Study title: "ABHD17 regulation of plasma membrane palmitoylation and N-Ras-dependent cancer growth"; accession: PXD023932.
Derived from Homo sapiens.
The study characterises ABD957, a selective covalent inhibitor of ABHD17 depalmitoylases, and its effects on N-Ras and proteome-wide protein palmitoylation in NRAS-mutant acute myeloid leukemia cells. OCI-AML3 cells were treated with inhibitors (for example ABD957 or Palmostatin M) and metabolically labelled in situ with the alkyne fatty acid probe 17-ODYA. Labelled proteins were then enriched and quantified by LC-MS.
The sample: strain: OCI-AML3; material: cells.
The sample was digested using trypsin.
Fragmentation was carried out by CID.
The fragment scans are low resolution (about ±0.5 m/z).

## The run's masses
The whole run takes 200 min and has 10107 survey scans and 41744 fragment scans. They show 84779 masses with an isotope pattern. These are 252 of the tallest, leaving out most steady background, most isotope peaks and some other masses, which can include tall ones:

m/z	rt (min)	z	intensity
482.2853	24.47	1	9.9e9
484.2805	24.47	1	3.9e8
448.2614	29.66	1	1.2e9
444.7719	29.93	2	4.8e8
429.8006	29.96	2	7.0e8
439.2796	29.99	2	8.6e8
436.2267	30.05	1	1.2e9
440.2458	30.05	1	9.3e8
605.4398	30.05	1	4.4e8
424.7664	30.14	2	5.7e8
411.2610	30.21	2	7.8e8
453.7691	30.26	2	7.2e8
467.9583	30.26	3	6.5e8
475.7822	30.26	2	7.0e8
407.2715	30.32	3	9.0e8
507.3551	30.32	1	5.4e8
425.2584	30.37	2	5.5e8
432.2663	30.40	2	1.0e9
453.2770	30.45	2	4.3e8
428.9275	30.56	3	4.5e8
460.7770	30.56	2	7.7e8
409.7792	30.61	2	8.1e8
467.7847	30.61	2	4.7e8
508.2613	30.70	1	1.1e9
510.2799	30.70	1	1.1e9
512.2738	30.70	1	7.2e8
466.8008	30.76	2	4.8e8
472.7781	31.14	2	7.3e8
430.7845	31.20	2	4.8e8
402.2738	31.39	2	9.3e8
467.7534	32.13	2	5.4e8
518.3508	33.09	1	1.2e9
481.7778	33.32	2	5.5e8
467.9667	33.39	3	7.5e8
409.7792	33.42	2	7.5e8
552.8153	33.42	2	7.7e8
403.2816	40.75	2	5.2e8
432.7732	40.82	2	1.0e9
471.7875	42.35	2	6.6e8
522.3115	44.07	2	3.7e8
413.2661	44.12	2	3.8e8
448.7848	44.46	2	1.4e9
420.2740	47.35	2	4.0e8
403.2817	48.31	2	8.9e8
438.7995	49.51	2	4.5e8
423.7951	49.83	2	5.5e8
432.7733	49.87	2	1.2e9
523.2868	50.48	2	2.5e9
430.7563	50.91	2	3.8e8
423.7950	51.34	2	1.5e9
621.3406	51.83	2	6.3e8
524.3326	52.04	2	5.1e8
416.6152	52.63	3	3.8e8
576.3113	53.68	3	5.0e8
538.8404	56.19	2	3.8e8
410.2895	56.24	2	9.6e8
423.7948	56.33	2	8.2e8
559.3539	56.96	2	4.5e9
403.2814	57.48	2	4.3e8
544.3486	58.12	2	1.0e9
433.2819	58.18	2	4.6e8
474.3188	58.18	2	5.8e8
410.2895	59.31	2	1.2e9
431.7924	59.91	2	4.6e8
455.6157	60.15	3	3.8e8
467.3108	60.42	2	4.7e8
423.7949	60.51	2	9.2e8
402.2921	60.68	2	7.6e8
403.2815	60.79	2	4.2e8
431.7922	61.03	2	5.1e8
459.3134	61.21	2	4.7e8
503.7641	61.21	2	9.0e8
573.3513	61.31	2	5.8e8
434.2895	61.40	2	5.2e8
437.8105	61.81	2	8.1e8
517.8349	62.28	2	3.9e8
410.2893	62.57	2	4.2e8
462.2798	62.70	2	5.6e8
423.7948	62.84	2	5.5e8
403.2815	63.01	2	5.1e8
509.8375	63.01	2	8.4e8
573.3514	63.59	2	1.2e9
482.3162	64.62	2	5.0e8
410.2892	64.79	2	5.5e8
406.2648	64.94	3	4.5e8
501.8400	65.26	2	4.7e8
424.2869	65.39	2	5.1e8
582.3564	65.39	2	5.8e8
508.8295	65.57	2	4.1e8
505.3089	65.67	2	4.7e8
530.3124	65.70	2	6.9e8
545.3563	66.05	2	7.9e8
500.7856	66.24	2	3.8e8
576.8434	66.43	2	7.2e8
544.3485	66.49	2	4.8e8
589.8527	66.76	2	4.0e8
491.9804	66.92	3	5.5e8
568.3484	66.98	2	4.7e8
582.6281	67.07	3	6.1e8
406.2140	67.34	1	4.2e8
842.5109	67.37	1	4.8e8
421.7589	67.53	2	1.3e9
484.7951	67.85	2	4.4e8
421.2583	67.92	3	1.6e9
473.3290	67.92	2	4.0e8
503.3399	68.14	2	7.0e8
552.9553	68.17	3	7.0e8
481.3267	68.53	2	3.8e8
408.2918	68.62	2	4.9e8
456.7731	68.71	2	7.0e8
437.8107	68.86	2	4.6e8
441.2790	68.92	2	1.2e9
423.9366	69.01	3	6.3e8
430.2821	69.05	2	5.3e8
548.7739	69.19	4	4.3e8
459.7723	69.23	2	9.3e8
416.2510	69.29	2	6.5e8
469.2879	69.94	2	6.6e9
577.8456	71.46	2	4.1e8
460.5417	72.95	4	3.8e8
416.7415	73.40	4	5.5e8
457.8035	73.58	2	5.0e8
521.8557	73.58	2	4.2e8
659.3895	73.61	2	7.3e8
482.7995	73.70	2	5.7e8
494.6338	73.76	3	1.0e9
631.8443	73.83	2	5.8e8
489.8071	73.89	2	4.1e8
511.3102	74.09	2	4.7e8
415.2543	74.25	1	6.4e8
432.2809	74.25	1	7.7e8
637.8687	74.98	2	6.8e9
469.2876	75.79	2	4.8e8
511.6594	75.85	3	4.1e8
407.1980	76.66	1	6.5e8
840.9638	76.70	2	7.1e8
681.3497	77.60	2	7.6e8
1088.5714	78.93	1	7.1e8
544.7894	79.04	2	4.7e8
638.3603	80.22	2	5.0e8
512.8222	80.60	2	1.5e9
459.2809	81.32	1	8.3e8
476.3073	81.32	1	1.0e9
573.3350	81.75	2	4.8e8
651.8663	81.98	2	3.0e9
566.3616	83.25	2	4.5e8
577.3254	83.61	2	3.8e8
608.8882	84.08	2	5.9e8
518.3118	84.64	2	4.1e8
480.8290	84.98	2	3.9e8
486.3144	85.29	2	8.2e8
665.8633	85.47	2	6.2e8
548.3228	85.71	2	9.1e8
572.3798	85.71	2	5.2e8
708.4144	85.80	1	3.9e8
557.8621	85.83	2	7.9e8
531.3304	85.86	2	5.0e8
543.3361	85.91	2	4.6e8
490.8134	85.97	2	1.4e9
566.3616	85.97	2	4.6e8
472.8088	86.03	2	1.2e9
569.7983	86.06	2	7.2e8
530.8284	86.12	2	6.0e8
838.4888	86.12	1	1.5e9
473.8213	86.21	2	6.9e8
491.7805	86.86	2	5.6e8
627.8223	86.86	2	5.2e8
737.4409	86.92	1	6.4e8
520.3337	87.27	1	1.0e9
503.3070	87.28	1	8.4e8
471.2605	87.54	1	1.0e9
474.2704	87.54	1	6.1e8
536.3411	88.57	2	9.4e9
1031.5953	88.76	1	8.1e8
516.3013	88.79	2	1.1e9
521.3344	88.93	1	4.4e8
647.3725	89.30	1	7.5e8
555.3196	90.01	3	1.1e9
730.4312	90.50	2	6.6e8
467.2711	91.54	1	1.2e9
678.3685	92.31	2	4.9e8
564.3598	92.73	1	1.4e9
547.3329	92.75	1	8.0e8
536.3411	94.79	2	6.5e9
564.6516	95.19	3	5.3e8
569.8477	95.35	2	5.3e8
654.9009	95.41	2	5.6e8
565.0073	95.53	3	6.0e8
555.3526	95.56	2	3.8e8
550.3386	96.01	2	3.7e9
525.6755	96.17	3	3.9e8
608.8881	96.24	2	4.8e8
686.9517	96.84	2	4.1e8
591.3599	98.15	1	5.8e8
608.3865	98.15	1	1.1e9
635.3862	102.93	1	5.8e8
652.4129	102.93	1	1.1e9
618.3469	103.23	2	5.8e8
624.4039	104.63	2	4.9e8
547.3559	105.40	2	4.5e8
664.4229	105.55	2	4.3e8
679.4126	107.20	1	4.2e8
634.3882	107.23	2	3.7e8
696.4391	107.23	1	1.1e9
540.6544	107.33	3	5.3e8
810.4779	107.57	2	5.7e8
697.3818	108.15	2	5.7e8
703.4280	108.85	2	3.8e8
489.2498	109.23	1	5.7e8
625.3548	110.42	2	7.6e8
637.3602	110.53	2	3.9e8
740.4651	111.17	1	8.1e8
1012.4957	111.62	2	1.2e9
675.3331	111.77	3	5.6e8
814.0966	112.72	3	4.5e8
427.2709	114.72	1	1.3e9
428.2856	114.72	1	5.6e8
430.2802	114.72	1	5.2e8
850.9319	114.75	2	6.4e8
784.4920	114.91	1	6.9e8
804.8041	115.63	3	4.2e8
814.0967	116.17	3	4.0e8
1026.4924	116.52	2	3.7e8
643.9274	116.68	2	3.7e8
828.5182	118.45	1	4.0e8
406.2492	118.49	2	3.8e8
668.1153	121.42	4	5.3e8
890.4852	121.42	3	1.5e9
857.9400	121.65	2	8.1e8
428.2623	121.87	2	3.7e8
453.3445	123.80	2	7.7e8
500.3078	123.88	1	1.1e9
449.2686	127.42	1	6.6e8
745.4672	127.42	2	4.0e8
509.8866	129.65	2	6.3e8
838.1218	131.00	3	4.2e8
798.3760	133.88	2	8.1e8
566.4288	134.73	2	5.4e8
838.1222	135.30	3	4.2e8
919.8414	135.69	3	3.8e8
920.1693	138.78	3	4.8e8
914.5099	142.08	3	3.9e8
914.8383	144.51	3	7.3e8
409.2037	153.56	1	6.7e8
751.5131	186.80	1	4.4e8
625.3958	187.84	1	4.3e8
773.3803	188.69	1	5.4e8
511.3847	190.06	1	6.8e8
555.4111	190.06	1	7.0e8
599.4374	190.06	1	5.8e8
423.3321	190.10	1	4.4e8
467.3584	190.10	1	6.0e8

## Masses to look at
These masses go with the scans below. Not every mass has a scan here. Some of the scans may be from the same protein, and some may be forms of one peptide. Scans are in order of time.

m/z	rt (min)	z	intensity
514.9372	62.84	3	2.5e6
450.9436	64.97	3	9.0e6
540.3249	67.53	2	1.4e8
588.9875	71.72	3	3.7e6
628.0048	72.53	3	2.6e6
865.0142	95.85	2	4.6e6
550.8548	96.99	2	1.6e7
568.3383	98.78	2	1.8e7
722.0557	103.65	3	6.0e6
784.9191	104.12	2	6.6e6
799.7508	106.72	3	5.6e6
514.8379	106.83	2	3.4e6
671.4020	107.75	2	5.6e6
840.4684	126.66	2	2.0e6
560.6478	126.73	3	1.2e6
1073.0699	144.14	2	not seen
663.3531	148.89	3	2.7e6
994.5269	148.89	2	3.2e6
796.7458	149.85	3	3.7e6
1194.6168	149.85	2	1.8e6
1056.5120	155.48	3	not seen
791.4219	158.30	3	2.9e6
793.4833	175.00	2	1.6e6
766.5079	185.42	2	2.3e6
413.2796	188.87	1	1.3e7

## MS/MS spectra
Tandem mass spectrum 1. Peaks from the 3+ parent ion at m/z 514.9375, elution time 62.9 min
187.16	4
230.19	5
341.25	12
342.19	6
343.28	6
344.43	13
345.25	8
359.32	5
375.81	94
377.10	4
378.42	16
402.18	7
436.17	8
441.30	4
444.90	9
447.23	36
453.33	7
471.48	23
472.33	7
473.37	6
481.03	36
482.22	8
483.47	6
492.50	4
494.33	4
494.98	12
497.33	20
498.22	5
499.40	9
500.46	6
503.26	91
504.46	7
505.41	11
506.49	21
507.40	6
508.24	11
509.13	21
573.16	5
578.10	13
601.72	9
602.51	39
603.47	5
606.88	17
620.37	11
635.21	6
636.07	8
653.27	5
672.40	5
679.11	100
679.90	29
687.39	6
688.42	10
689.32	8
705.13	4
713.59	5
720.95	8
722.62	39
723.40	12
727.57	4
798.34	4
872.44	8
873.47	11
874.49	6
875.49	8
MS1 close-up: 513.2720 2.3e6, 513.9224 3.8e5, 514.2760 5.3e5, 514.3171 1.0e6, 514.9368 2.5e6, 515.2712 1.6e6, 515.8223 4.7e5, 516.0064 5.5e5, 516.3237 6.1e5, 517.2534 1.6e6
Ions assigned: y2 505.41, y4++ 378.42, y6++ 471.48, y8++ 578.10, y10++ 679.11, y11++ 722.62, b2 187.16, b5 503.26, b6 602.51, y1-NH3 359.32, p-H2O+++ 509.13, b5 iso1 504.46, b6 iso1 603.47
Match: VSSDNVADLHEK(tmt) [99%]

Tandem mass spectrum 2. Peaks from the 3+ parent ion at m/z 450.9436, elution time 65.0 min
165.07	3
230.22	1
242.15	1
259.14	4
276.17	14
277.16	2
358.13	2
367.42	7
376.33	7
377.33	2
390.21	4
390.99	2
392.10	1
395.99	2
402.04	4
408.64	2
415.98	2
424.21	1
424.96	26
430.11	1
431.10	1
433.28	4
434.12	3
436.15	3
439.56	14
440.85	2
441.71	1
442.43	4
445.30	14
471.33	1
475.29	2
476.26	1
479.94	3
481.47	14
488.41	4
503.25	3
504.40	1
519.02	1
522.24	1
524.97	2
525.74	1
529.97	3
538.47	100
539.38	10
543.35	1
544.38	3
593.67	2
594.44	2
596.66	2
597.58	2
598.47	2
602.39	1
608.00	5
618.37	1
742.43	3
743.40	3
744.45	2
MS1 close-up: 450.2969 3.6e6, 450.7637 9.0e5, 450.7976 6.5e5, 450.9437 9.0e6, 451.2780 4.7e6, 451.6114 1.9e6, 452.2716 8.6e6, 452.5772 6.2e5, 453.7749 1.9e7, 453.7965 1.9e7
Ions assigned: y1 376.33, y2++ 367.42, y3++ 424.96, y4++ 481.47, y5++ 538.47, b2 276.17, b3 390.21, b4 503.25, b6++ 488.41, b2-NH3 259.14, p-H2O+++ 445.30, y1 iso1 377.33, b4 iso1 504.40
Match: FQNLDK(tmt)K(tmt) [99%]

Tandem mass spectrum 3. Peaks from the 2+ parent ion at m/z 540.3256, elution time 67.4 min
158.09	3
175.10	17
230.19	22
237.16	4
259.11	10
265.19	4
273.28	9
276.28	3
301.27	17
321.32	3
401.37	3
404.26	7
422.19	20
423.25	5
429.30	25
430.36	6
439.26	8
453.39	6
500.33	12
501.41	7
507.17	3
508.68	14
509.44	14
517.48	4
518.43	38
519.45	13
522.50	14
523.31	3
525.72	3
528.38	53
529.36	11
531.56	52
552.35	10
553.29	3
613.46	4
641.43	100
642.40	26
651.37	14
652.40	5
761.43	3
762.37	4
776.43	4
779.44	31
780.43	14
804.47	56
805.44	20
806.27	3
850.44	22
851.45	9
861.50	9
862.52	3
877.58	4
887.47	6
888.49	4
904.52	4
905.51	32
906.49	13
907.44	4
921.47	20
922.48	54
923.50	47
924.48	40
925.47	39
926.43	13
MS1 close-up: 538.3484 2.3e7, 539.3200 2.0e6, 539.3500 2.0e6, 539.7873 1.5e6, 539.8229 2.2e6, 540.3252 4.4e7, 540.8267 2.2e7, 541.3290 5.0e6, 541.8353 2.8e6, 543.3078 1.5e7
Ions assigned: y1 175.10, y2 276.28, y3 439.26, y4 552.35, y5 651.37, y6 779.44, b1 301.27, b2 429.30, b3 528.38, b4 641.43, b5 804.47, b6 905.51, y1-NH3 158.09, y2-NH3 259.11, y3-NH3 422.19, y6-H2O 761.43, y6-NH3 762.37, b6-H2O 887.47, a1 273.28, a2 401.37, a3 500.33, a4 613.46, a6 877.58, p-H2O++ 531.56, y3-NH3 iso1 423.25, b2 iso1 430.36, b3 iso1 529.36, y4 iso1 553.29, b4 iso1 642.40, y5 iso1 652.40, y6 iso1 780.43, b5 iso1 805.44, b6 iso1 906.49
Match: (tmt)-AQVIYTR [99%]

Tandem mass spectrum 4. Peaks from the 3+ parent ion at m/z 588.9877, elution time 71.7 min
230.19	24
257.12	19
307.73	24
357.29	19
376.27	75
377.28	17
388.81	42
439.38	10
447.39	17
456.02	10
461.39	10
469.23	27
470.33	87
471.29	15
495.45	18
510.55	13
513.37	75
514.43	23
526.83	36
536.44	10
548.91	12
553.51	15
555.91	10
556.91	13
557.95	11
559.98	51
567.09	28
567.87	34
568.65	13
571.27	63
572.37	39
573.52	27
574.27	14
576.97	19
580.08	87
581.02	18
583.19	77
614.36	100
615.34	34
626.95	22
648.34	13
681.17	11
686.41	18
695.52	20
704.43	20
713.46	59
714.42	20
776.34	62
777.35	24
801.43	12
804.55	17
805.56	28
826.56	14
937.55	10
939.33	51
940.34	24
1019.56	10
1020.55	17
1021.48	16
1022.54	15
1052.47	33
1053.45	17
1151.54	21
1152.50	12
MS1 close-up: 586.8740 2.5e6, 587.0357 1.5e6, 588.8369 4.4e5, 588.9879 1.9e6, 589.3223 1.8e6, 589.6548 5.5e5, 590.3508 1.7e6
Ions assigned: y1 376.27, y2 513.37, y2++ 257.12, y3 614.36, y3++ 307.73, y4 713.46, y4++ 357.29, y5 826.56, y6++ 495.45, b4 648.34, b5 776.34, b5++ 388.81, b6 939.33, b6++ 470.33, b7 1052.47, b7++ 526.83, b8 1151.54, b9++ 626.95, b6-H2O++ 461.39, b10-H2O++ 686.41, b10++ or y4-H2O 695.52, p-H2O+++ 583.19, y1 iso1 377.28, y2 iso1 514.43, y3 iso1 615.34, y4 iso1 714.42, b5 iso1 777.35, b6 iso1 940.34, b7 iso1 1053.45, b8 iso1 1152.50
Match: (tmt)-GC(cam)SNQYLVTHK(tmt) [99%]

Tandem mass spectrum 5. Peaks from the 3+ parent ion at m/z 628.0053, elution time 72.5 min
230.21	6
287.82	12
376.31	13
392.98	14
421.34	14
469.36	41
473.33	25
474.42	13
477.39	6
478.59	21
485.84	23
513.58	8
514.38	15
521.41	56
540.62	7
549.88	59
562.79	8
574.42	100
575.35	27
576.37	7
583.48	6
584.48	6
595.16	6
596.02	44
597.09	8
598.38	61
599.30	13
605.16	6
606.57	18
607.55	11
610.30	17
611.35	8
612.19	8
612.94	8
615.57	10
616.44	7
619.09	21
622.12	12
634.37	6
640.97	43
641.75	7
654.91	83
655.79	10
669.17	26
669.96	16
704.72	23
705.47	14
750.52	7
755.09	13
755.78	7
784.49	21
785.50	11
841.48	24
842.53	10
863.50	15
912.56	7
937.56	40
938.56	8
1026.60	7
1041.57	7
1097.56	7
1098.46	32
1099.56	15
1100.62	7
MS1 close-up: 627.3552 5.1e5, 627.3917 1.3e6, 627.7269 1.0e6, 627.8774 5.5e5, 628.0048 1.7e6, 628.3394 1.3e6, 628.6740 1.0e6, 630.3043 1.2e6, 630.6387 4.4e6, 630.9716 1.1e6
Ions assigned: y1 376.31, y2 477.39, y3 574.42, y3++ 287.82, y5 784.49, y5++ 392.98, y7 912.56, b6++ 485.84, b8 1098.46, b8++ 549.88, b9++ 598.38, y6++ or b5++ 421.34, b7++ or y8++ 521.41, b5 or y6 841.48, p-H2O+++ 622.12, y5 iso1 785.50, b8 iso1 1099.56
Match: (tmt)-TEDHEEAGPLPTK(tmt) [99%]

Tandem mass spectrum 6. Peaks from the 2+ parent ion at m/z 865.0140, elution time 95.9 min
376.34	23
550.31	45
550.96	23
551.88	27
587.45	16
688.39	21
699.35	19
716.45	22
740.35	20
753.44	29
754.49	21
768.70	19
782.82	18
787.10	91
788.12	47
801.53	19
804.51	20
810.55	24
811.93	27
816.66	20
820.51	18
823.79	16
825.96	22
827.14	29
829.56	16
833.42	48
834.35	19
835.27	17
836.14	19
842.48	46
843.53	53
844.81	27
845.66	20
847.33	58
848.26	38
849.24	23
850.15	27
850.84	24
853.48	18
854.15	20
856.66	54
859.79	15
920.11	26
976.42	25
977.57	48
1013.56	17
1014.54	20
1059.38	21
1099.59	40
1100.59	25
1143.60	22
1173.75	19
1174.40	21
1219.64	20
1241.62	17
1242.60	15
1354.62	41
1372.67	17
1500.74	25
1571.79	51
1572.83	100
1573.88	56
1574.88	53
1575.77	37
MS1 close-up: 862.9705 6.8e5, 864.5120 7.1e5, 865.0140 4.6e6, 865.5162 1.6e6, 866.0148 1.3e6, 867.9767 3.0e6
Ions assigned: y1 376.34, y4 753.44, y6 1013.56, b1 587.45, b2 716.45, b3 847.33, b4 976.42, b2-NH3 699.35, b3-H2O 829.56, a2 688.39, b3 iso1 848.26
Match: (tmt)-K(tmt)EMETYLK(tmt) [90%]

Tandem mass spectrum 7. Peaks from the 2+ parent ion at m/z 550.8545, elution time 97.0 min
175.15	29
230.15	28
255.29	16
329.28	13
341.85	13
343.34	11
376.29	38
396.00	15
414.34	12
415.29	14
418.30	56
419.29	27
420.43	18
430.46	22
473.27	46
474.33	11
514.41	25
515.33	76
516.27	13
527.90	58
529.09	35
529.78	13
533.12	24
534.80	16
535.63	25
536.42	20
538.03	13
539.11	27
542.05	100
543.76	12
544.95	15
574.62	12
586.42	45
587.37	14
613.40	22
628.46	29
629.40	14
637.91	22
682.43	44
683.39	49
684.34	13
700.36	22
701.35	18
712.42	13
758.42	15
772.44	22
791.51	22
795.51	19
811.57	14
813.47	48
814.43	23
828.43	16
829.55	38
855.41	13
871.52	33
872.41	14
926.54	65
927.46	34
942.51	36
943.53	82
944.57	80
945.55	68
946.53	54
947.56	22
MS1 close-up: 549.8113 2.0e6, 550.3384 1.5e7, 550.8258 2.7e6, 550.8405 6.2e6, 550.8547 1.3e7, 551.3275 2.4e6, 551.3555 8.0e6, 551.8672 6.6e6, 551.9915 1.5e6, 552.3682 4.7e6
Ions assigned: y1 175.15, y5 586.42, y7 758.42, b1 343.34, b2 414.34, b5 700.36, b6 813.47, b7 926.54, b5-H2O 682.43, b5-NH3 683.39, b6-H2O 795.51, y4 or b3 515.33, p-H2O++ 542.05, y5 iso1 587.37, b5-NH3 iso1 684.34, b6 iso1 814.43, b7 iso1 927.46
Match: (tmt)-LATANLLR [90%]; alternatively (tmt)-GQVVSLIR [5%]

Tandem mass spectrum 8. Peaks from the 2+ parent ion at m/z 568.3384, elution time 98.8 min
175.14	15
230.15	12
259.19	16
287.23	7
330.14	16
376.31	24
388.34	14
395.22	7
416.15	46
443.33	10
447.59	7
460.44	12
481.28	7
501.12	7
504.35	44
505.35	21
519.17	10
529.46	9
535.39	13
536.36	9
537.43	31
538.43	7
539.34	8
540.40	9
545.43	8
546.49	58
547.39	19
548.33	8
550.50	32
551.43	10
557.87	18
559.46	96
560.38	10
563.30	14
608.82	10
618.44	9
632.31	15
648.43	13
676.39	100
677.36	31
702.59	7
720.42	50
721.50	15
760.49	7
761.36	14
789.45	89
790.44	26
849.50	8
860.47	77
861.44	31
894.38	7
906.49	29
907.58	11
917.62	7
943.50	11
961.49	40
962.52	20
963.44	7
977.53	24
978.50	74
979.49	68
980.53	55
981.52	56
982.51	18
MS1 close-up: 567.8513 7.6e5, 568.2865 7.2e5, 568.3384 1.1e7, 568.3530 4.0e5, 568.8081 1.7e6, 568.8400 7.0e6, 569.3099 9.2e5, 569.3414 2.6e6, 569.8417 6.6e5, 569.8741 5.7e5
Ions assigned: y1 175.14, y6 720.42, y7 849.50, b2 416.15, b3 563.30, b4 676.39, b5 789.45, b6 860.47, b7 961.49, y3-NH3 330.14, b3-H2O 545.43, b7-H2O 943.50, a1 259.19, a2 388.34, a3 535.39, p-H2O++ 559.46, b4 iso1 677.36, y6 iso1 721.50, b5 iso1 790.44, b6 iso1 861.44, b7 iso1 962.52
Match: (tmt)-GEFILATR [99%]

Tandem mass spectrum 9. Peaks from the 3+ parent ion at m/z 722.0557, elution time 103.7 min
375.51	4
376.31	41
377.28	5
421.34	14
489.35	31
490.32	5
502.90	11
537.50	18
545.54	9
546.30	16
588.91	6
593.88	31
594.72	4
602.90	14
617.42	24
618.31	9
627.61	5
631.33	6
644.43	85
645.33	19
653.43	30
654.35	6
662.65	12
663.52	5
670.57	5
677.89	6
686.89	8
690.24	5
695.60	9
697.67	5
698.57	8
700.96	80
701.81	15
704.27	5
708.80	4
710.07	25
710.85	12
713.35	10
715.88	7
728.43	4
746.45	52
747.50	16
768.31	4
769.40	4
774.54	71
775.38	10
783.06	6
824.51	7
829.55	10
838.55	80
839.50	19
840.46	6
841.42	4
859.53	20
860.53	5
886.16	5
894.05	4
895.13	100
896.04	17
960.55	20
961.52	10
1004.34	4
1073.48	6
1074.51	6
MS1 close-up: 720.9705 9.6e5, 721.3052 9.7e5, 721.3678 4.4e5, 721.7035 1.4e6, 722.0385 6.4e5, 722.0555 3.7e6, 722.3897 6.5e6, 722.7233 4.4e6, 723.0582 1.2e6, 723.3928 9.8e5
Ions assigned: y1 376.31, y2 489.35, y3 617.42, y4 746.45, y5 859.53, y6 960.55, y7++ 537.50, y9++ 662.65, b4 713.35, b5++ 421.34, b6 1004.34, b6++ 502.90, b7++ 546.30, b10++ 710.07, b11++ 774.54, b12++ 838.55, b13++ 895.13, y4-H2O 728.43, b8-H2O++ 593.88, b9-H2O++ 644.43, b10-H2O++ 700.96, b12-H2O++ 829.55, b8++ or y13+++ 602.90, b9++ or y9-H2O++ 653.43, y1 iso1 377.28, y2 iso1 490.32, y3 iso1 618.31, y4 iso1 747.50, y5 iso1 860.53, y6 iso1 961.52
Match: (tmt)-EGC(cam)HQYSLTIEQLK(tmt) [99%]

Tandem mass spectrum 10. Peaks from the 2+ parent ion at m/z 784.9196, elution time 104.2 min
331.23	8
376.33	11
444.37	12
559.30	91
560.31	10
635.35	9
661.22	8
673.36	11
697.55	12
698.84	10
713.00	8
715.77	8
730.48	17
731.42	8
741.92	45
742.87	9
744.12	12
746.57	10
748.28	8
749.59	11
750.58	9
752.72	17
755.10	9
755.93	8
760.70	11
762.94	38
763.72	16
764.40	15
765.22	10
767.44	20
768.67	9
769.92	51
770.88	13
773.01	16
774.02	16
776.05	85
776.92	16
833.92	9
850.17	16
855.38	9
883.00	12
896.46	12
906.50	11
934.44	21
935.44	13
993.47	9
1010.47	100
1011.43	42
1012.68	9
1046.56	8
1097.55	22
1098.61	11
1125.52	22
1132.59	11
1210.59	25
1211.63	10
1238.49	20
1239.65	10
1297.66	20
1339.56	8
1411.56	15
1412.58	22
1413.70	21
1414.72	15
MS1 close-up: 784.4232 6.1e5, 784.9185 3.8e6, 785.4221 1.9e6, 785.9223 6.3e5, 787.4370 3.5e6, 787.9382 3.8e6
Ions assigned: y5 635.35, y8 896.46, y9 1010.47, y10 1125.52, y11 1238.49, b1 331.23, b2 444.37, b3 559.30, b4 673.36, b5 730.48, b7 934.44, b8 1097.55, b9 1210.59, b10 1297.66, y6-H2O 764.40, y9-NH3 993.47, a7 906.50, p-H2O++ 776.05, b3 iso1 560.31, b5 iso1 731.42, b7 iso1 935.44, y9 iso1 1011.43, b8 iso1 1098.61, b9 iso1 1211.63, y11 iso1 1239.65
Match: (tmt)-TLDNGGFYISPR [99%]

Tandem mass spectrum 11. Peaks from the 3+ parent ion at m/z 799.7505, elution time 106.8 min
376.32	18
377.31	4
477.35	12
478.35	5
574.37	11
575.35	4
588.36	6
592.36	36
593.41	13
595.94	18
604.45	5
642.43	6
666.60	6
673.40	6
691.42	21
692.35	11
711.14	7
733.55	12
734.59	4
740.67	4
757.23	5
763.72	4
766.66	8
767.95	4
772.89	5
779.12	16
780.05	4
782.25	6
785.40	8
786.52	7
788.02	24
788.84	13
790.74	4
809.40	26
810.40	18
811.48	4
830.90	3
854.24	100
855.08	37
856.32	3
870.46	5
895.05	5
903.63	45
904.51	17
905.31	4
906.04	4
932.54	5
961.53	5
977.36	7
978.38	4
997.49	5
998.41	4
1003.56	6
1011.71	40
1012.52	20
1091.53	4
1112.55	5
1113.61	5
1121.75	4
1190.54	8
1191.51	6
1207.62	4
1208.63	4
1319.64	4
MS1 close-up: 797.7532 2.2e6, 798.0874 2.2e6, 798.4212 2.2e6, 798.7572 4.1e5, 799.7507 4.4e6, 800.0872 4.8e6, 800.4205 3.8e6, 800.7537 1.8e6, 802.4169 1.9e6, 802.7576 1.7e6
Ions assigned: y1 376.32, y2 477.35, y3 592.36, y4 691.42, y6 932.54, y8 1207.62, y10++ 711.14, b7 809.40, b10 1091.53, b11 1190.54, b11++ 595.94, b13++ 733.55, b15++ 854.24, b16++ 903.63, b18++ 1011.71, y3-H2O 574.37, y4-H2O 673.40, y1 iso1 377.31, y2 iso1 478.35, y3 iso1 593.41, y4 iso1 692.35, b11 iso1 1191.51, y8 iso1 1208.63
Match: (tmt)-GGYGGGMPANVQM(ox)QLVDTK(tmt) [99%]

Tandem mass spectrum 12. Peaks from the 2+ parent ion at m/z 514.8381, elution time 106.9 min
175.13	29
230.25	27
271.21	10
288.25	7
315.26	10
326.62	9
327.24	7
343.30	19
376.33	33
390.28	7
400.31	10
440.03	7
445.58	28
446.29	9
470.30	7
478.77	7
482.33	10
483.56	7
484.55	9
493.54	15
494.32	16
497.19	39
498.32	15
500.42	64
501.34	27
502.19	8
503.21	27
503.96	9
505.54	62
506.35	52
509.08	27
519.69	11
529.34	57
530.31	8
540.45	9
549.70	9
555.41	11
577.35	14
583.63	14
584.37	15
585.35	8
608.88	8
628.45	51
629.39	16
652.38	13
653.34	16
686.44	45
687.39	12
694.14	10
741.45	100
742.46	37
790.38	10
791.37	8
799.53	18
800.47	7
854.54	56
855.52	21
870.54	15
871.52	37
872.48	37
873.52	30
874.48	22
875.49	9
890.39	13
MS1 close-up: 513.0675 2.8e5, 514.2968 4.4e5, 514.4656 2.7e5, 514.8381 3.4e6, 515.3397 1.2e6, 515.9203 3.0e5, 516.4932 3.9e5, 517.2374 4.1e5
Ions assigned: y1 175.13, y2 288.25, y5 629.39, y6 686.44, b1 343.30, b2 400.31, b4 628.45, b5 741.45, b6 854.54, y2-NH3 271.21, a1 315.26, p-H2O++ 505.54, y6 iso1 687.39, b5 iso1 742.46, b6 iso1 855.52
Match: (tmt)-IGDILLR [85%]

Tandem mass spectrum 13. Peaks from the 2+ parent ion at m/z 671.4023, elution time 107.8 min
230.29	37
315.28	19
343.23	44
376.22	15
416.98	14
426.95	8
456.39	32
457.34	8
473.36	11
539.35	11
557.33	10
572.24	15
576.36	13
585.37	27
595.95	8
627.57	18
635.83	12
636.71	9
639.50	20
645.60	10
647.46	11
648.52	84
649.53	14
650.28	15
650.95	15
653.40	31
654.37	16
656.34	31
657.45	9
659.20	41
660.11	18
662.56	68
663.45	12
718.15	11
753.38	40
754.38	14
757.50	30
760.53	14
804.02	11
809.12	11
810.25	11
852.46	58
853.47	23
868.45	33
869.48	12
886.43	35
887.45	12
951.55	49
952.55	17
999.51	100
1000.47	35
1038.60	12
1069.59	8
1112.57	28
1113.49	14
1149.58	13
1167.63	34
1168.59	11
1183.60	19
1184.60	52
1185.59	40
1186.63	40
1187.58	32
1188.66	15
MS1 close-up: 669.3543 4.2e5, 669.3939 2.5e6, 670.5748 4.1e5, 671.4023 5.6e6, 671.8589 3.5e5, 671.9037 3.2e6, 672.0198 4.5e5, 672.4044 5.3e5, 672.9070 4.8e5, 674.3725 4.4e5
Ions assigned: y7 757.50, y8 886.43, y9 999.51, b1 343.23, b2 456.39, b3 585.37, b5 753.38, b6 852.46, b7 951.55, b8 1038.60, b9 1167.63, y5-NH3 572.24, b9-H2O 1149.58, a1 315.28, a3 557.33, p-H2O++ 662.56, b2 iso1 457.34, b5 iso1 754.38, b6 iso1 853.47, y8 iso1 887.45, b7 iso1 952.55, y9 iso1 1000.47, b9 iso1 1168.59
Match: (tmt)-LIT(fo)PAVVSER [90%]

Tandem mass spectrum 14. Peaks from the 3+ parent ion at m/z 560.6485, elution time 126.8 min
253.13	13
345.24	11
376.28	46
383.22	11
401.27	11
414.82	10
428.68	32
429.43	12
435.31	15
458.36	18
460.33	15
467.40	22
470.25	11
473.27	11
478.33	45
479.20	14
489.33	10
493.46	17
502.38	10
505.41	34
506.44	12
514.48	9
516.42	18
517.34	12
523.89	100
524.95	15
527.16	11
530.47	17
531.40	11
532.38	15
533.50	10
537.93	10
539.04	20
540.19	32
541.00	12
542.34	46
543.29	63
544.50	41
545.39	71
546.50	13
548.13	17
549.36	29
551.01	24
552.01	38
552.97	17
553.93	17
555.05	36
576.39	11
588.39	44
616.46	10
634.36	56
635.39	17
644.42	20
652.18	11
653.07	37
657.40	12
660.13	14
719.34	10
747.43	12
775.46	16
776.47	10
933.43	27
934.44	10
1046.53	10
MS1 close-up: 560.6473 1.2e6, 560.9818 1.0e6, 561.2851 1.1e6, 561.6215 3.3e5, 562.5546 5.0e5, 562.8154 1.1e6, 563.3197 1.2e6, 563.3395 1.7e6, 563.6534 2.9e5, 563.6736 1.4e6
Ions assigned: y1 376.28, y2 505.41, y3 634.36, b7 1046.53, b7++ 523.89, b8++ 588.39, b9++ 653.07, b6-H2O++ or y5-H2O++ 458.36, y5++ or b6++ 467.40, y4 or b5 747.43, y5 or b6 933.43, p-H2O+++ 555.05, y2 iso1 506.44, y3 iso1 635.39
Match: (tmt)-TSIESWIEEK(tmt) [99%]

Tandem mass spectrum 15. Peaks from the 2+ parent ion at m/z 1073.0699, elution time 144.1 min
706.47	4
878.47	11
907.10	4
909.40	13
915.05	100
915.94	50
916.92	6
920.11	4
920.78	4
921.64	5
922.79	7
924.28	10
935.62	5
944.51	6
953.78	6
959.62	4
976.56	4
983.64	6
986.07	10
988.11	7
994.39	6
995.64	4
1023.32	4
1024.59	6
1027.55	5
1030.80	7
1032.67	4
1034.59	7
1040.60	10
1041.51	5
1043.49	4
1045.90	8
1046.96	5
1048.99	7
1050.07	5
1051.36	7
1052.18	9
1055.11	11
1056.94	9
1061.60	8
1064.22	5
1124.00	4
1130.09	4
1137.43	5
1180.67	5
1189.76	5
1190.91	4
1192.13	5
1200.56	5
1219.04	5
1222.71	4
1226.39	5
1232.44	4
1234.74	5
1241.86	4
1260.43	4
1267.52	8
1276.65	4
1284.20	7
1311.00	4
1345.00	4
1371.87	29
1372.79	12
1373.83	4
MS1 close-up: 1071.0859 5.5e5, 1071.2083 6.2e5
Ions assigned: b4 706.47, b6 or y5 878.47
Match: (tmt)-LSIYGDLEFMNEQK(tmt) [60%]

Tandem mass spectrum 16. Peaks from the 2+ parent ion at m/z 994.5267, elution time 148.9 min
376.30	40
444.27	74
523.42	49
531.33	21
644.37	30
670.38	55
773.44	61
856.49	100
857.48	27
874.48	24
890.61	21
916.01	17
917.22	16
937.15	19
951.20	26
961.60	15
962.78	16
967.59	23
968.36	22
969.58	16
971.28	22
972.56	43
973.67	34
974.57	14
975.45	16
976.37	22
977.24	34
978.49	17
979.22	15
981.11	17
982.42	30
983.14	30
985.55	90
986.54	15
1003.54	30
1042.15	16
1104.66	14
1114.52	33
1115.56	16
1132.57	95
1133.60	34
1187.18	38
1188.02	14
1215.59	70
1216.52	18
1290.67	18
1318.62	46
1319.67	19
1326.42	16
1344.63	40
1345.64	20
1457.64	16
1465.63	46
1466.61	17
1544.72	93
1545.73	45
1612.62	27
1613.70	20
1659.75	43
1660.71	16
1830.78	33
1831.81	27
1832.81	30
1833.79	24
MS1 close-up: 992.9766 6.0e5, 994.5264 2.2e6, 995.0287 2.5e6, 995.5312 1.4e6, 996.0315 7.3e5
Ions assigned: y1 376.30, y2 523.42, y3 670.38, y4 856.49, y6 1114.52, y7 1215.59, y8 1344.63, y9 1457.64, y10 1544.72, y11 1659.75, b2 444.27, b3 531.33, b4 644.37, b5 773.44, b6 874.48, b7 1003.54, b8 1132.57, b9 1318.62, b10 1465.63, b11 1612.62, y5-H2O 967.59, a9 1290.67, y4 iso1 857.48, y6 iso1 1115.56, b8 iso1 1133.60, y7 iso1 1216.52, b9 iso1 1319.67, y8 iso1 1345.64, b10 iso1 1466.61, y10 iso1 1545.73, b11 iso1 1613.70, y11 iso1 1660.71
Match: (tmt)-VDSLETEEWFFK(tmt) [99%]

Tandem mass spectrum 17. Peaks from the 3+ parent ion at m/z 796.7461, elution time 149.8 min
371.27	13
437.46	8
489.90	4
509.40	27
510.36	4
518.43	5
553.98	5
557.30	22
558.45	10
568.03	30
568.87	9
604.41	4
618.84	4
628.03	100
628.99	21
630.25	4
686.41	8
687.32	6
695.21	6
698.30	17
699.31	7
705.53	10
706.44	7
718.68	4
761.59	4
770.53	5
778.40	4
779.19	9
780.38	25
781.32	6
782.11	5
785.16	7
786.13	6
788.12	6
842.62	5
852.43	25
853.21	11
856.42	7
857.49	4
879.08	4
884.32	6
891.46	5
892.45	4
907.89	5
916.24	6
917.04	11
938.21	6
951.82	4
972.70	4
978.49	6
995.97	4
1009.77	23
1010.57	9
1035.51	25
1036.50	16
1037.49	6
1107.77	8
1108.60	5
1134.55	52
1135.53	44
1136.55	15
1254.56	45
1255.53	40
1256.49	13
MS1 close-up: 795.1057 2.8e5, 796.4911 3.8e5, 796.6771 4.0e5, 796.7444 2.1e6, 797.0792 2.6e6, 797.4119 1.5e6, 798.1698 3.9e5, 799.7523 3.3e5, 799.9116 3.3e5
Ions assigned: y3 371.27, y4 557.30, y5 686.41, y7 856.42, y11 1254.56, y11++ 628.03, y15++ 842.62, b3 604.41, b4 705.53, b5 891.46, b6 978.49, b7 1035.51, b8 1134.55, b8++ 568.03, b14++ 852.43, b16++ 1009.77, y4 iso1 558.45, y7 iso1 857.49, b7 iso1 1036.50, b8 iso1 1135.53, y11 iso1 1255.53
Match: (tmt)-QVFTWSGVPEGDGLEWPVR [99%]

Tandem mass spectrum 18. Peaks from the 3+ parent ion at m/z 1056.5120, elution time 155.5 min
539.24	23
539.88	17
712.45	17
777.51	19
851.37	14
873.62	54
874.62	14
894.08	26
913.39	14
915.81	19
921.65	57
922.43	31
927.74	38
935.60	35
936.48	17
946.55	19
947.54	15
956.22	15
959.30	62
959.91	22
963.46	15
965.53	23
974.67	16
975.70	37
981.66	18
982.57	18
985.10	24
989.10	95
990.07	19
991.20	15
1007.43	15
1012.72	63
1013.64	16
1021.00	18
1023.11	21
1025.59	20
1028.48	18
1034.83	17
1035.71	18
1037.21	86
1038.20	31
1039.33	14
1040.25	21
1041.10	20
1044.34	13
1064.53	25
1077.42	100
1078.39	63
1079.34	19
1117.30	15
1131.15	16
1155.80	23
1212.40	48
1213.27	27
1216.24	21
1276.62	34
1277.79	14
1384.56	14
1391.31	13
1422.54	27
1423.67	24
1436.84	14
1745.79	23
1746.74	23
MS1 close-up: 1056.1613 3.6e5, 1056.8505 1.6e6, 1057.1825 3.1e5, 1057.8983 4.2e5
Ions assigned: y9 1077.42, y9++ 539.24, y12 1422.54, y13++ 777.51, y16++ 946.55, y19++ 1117.30, b7 935.60, b8 1064.53, b10 1276.62, b14 1745.79, b14++ 873.62, b15++ 921.65, b17-H2O++ 1037.21, b16-H2O++ or y8-NH3 963.46, b7 iso1 936.48, y9 iso1 1078.39, b10 iso1 1277.79, y12 iso1 1423.67, b14 iso1 1746.74
Match: (tmt)-YLGDASVEPDPLQMPTFPPDYGFPER [60%]

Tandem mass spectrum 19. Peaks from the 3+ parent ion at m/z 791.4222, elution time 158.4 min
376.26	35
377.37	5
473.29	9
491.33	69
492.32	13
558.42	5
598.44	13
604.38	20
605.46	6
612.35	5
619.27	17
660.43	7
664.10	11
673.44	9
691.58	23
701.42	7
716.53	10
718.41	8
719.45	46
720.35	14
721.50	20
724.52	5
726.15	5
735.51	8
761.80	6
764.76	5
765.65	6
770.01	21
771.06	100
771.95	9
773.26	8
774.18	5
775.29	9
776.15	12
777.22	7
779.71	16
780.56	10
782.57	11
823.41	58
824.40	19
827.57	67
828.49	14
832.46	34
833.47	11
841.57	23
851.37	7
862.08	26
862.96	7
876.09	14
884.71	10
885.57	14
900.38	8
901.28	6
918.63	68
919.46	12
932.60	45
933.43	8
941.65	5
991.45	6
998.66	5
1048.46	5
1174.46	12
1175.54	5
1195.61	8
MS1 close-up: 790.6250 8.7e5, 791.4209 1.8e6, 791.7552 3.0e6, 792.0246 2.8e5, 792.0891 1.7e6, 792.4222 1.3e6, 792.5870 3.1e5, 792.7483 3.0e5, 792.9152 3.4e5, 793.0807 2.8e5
Ions assigned: y1 376.26, y2 491.33, y3 604.38, y4 719.45, y5 832.46, y10++ 691.58, y12++ 775.29, b4 660.43, b5 823.41, b7 991.45, b8 1048.46, b9 1195.61, b9++ 598.44, b10++ 664.10, b11++ 721.50, b12++ 771.06, b13++ 827.57, b15++ 941.65, y2-H2O 473.29, y4-H2O 701.42, b14-H2O++ 876.09, b15-H2O++ 932.60, y1 iso1 377.37, y2 iso1 492.32, y3 iso1 605.46, y4 iso1 720.35, b5 iso1 824.40, y5 iso1 833.47
Match: (tmt)-TDITYPAGFMDVIS(fo)IDK(tmt) [90%]

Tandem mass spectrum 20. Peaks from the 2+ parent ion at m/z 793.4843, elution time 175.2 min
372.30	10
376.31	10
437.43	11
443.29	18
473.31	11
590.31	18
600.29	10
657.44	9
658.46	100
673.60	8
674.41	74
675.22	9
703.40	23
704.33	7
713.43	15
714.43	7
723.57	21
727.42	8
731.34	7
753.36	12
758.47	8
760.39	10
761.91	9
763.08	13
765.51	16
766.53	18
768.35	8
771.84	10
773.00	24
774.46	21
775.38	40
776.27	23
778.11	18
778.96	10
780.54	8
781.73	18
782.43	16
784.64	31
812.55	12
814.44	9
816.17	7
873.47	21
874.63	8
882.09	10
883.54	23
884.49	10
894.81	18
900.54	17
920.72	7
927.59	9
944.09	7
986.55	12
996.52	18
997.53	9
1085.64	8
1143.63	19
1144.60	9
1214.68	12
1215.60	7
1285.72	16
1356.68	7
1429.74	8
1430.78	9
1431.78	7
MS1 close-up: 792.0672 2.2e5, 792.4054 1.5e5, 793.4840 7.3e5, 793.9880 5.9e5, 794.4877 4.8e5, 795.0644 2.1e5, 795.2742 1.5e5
Ions assigned: y6 600.29, y7 713.43, y8 812.55, y9 883.54, y10 996.52, y11 1143.63, y12 1214.68, y13 1285.72, b2 372.30, b3 443.29, b4 590.31, b5 703.40, b6 774.46, b7 873.47, b8 986.55, b9 1085.64, p-H2O++ 784.64, b5 iso1 704.33, y7 iso1 714.43, b7 iso1 874.63, y9 iso1 884.49, y10 iso1 997.53, y11 iso1 1144.60, y12 iso1 1215.60
Match: (tmt)-AAAFLAVLVASAPR [99%]

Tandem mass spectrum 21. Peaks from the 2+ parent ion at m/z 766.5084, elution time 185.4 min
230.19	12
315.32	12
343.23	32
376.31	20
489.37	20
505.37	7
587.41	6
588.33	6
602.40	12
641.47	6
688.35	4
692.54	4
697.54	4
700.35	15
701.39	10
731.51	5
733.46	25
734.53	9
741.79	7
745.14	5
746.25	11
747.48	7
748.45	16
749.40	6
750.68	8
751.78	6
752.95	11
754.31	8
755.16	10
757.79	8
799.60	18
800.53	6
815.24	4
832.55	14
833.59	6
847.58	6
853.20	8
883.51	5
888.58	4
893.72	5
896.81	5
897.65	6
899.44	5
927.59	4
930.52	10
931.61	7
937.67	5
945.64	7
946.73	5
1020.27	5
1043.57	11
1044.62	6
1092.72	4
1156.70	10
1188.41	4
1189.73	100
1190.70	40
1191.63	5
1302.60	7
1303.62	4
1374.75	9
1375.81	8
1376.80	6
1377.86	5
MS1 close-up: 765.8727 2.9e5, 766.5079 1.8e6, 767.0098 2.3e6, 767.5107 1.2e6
Ions assigned: y1 376.31, y2 489.37, y3 602.40, y4 733.46, y5 832.55, y6 945.64, y7 1092.72, y8 1189.73, b1 343.23, b3 587.41, b4 700.35, b5 799.60, b6 930.52, b7 1043.57, b8 1156.70, y6-H2O 927.59, a1 315.32, p-H2O++ 757.79, y4 iso1 734.53, b5 iso1 800.53, y5 iso1 833.59, b6 iso1 931.61, y6 iso1 946.73, b7 iso1 1044.62, y8 iso1 1190.70
Match: (tmt)-LPFLVMIIK(tmt) [99%]

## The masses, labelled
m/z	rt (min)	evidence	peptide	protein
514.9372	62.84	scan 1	VSSDNVADLHEK(tmt)	PSMB5
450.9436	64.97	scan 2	FQNLDK(tmt)K(tmt)	ARPC1B
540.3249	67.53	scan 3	(tmt)-AQVIYTR	RPS25
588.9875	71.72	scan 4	(tmt)-GC(cam)SNQYLVTHK(tmt)	B3GALT6
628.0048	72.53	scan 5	(tmt)-TEDHEEAGPLPTK(tmt)	TMEM59
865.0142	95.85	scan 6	(tmt)-K(tmt)EMETYLK(tmt)	SERINC3
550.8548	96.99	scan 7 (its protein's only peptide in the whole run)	(tmt)-LATANLLR	CORIN (rests on one peptide)
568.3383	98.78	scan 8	(tmt)-GEFILATR	ZDHHC6
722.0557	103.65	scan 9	(tmt)-EGC(cam)HQYSLTIEQLK(tmt)	ZDHHC6
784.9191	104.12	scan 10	(tmt)-TLDNGGFYISPR	HCK
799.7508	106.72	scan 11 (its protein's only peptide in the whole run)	(tmt)-GGYGGGMPANVQM(ox)QLVDTK(tmt)	CDC42SE2 (rests on one peptide)
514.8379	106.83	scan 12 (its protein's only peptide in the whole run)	(tmt)-IGDILLR	FARP2 (rests on one peptide)
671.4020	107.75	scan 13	(tmt)-LIT(fo)PAVVSER	RPS25
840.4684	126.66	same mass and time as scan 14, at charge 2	(tmt)-TSIESWIEEK(tmt)	ZDHHC6
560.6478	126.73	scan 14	(tmt)-TSIESWIEEK(tmt)	ZDHHC6
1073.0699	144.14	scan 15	(tmt)-LSIYGDLEFMNEQK(tmt) (uncertain)	TMEM59, if the peptide is right
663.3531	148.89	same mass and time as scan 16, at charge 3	(tmt)-VDSLETEEWFFK(tmt)	HCK
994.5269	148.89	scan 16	(tmt)-VDSLETEEWFFK(tmt)	HCK
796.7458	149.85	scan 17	(tmt)-QVFTWSGVPEGDGLEWPVR	ZDHHC6
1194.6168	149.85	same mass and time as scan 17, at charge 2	(tmt)-QVFTWSGVPEGDGLEWPVR	ZDHHC6
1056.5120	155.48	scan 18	(tmt)-YLGDASVEPDPLQMPTFPPDYGFPER (uncertain)	NDUFB7, if the peptide is right
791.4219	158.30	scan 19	(tmt)-TDITYPAGFMDVIS(fo)IDK(tmt)	RPS4X
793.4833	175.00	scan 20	(tmt)-AAAFLAVLVASAPR	B3GALT6
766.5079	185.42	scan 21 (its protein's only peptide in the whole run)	(tmt)-LPFLVMIIK(tmt)	CFAP20 (rests on one peptide)
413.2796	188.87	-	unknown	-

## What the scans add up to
- Scans 3 and 13: 2 peptides of Small ribosomal subunit protein eS25 (RPS25, P62851). These scans cover residues 67-76 and 105-111 of its 125 residues.
- Scans 4 and 20: 2 peptides of Beta-1,3-galactosyltransferase 6 (B3GALT6, Q96L58). These scans cover residues 55-68 and 270-280 of its 329 residues.
- Scans 8, 9, 14 and 17: 4 peptides of Palmitoyltransferase ZDHHC6 (ZDHHC6, Q9H6R6). These scans cover residues 236-245, 274-306 and 354-361 of its 413 residues.
- Scans 10 and 16: 2 peptides of Tyrosine-protein kinase HCK (HCK, P08631). These scans cover residues 136-147 and 202-213 of its 526 residues.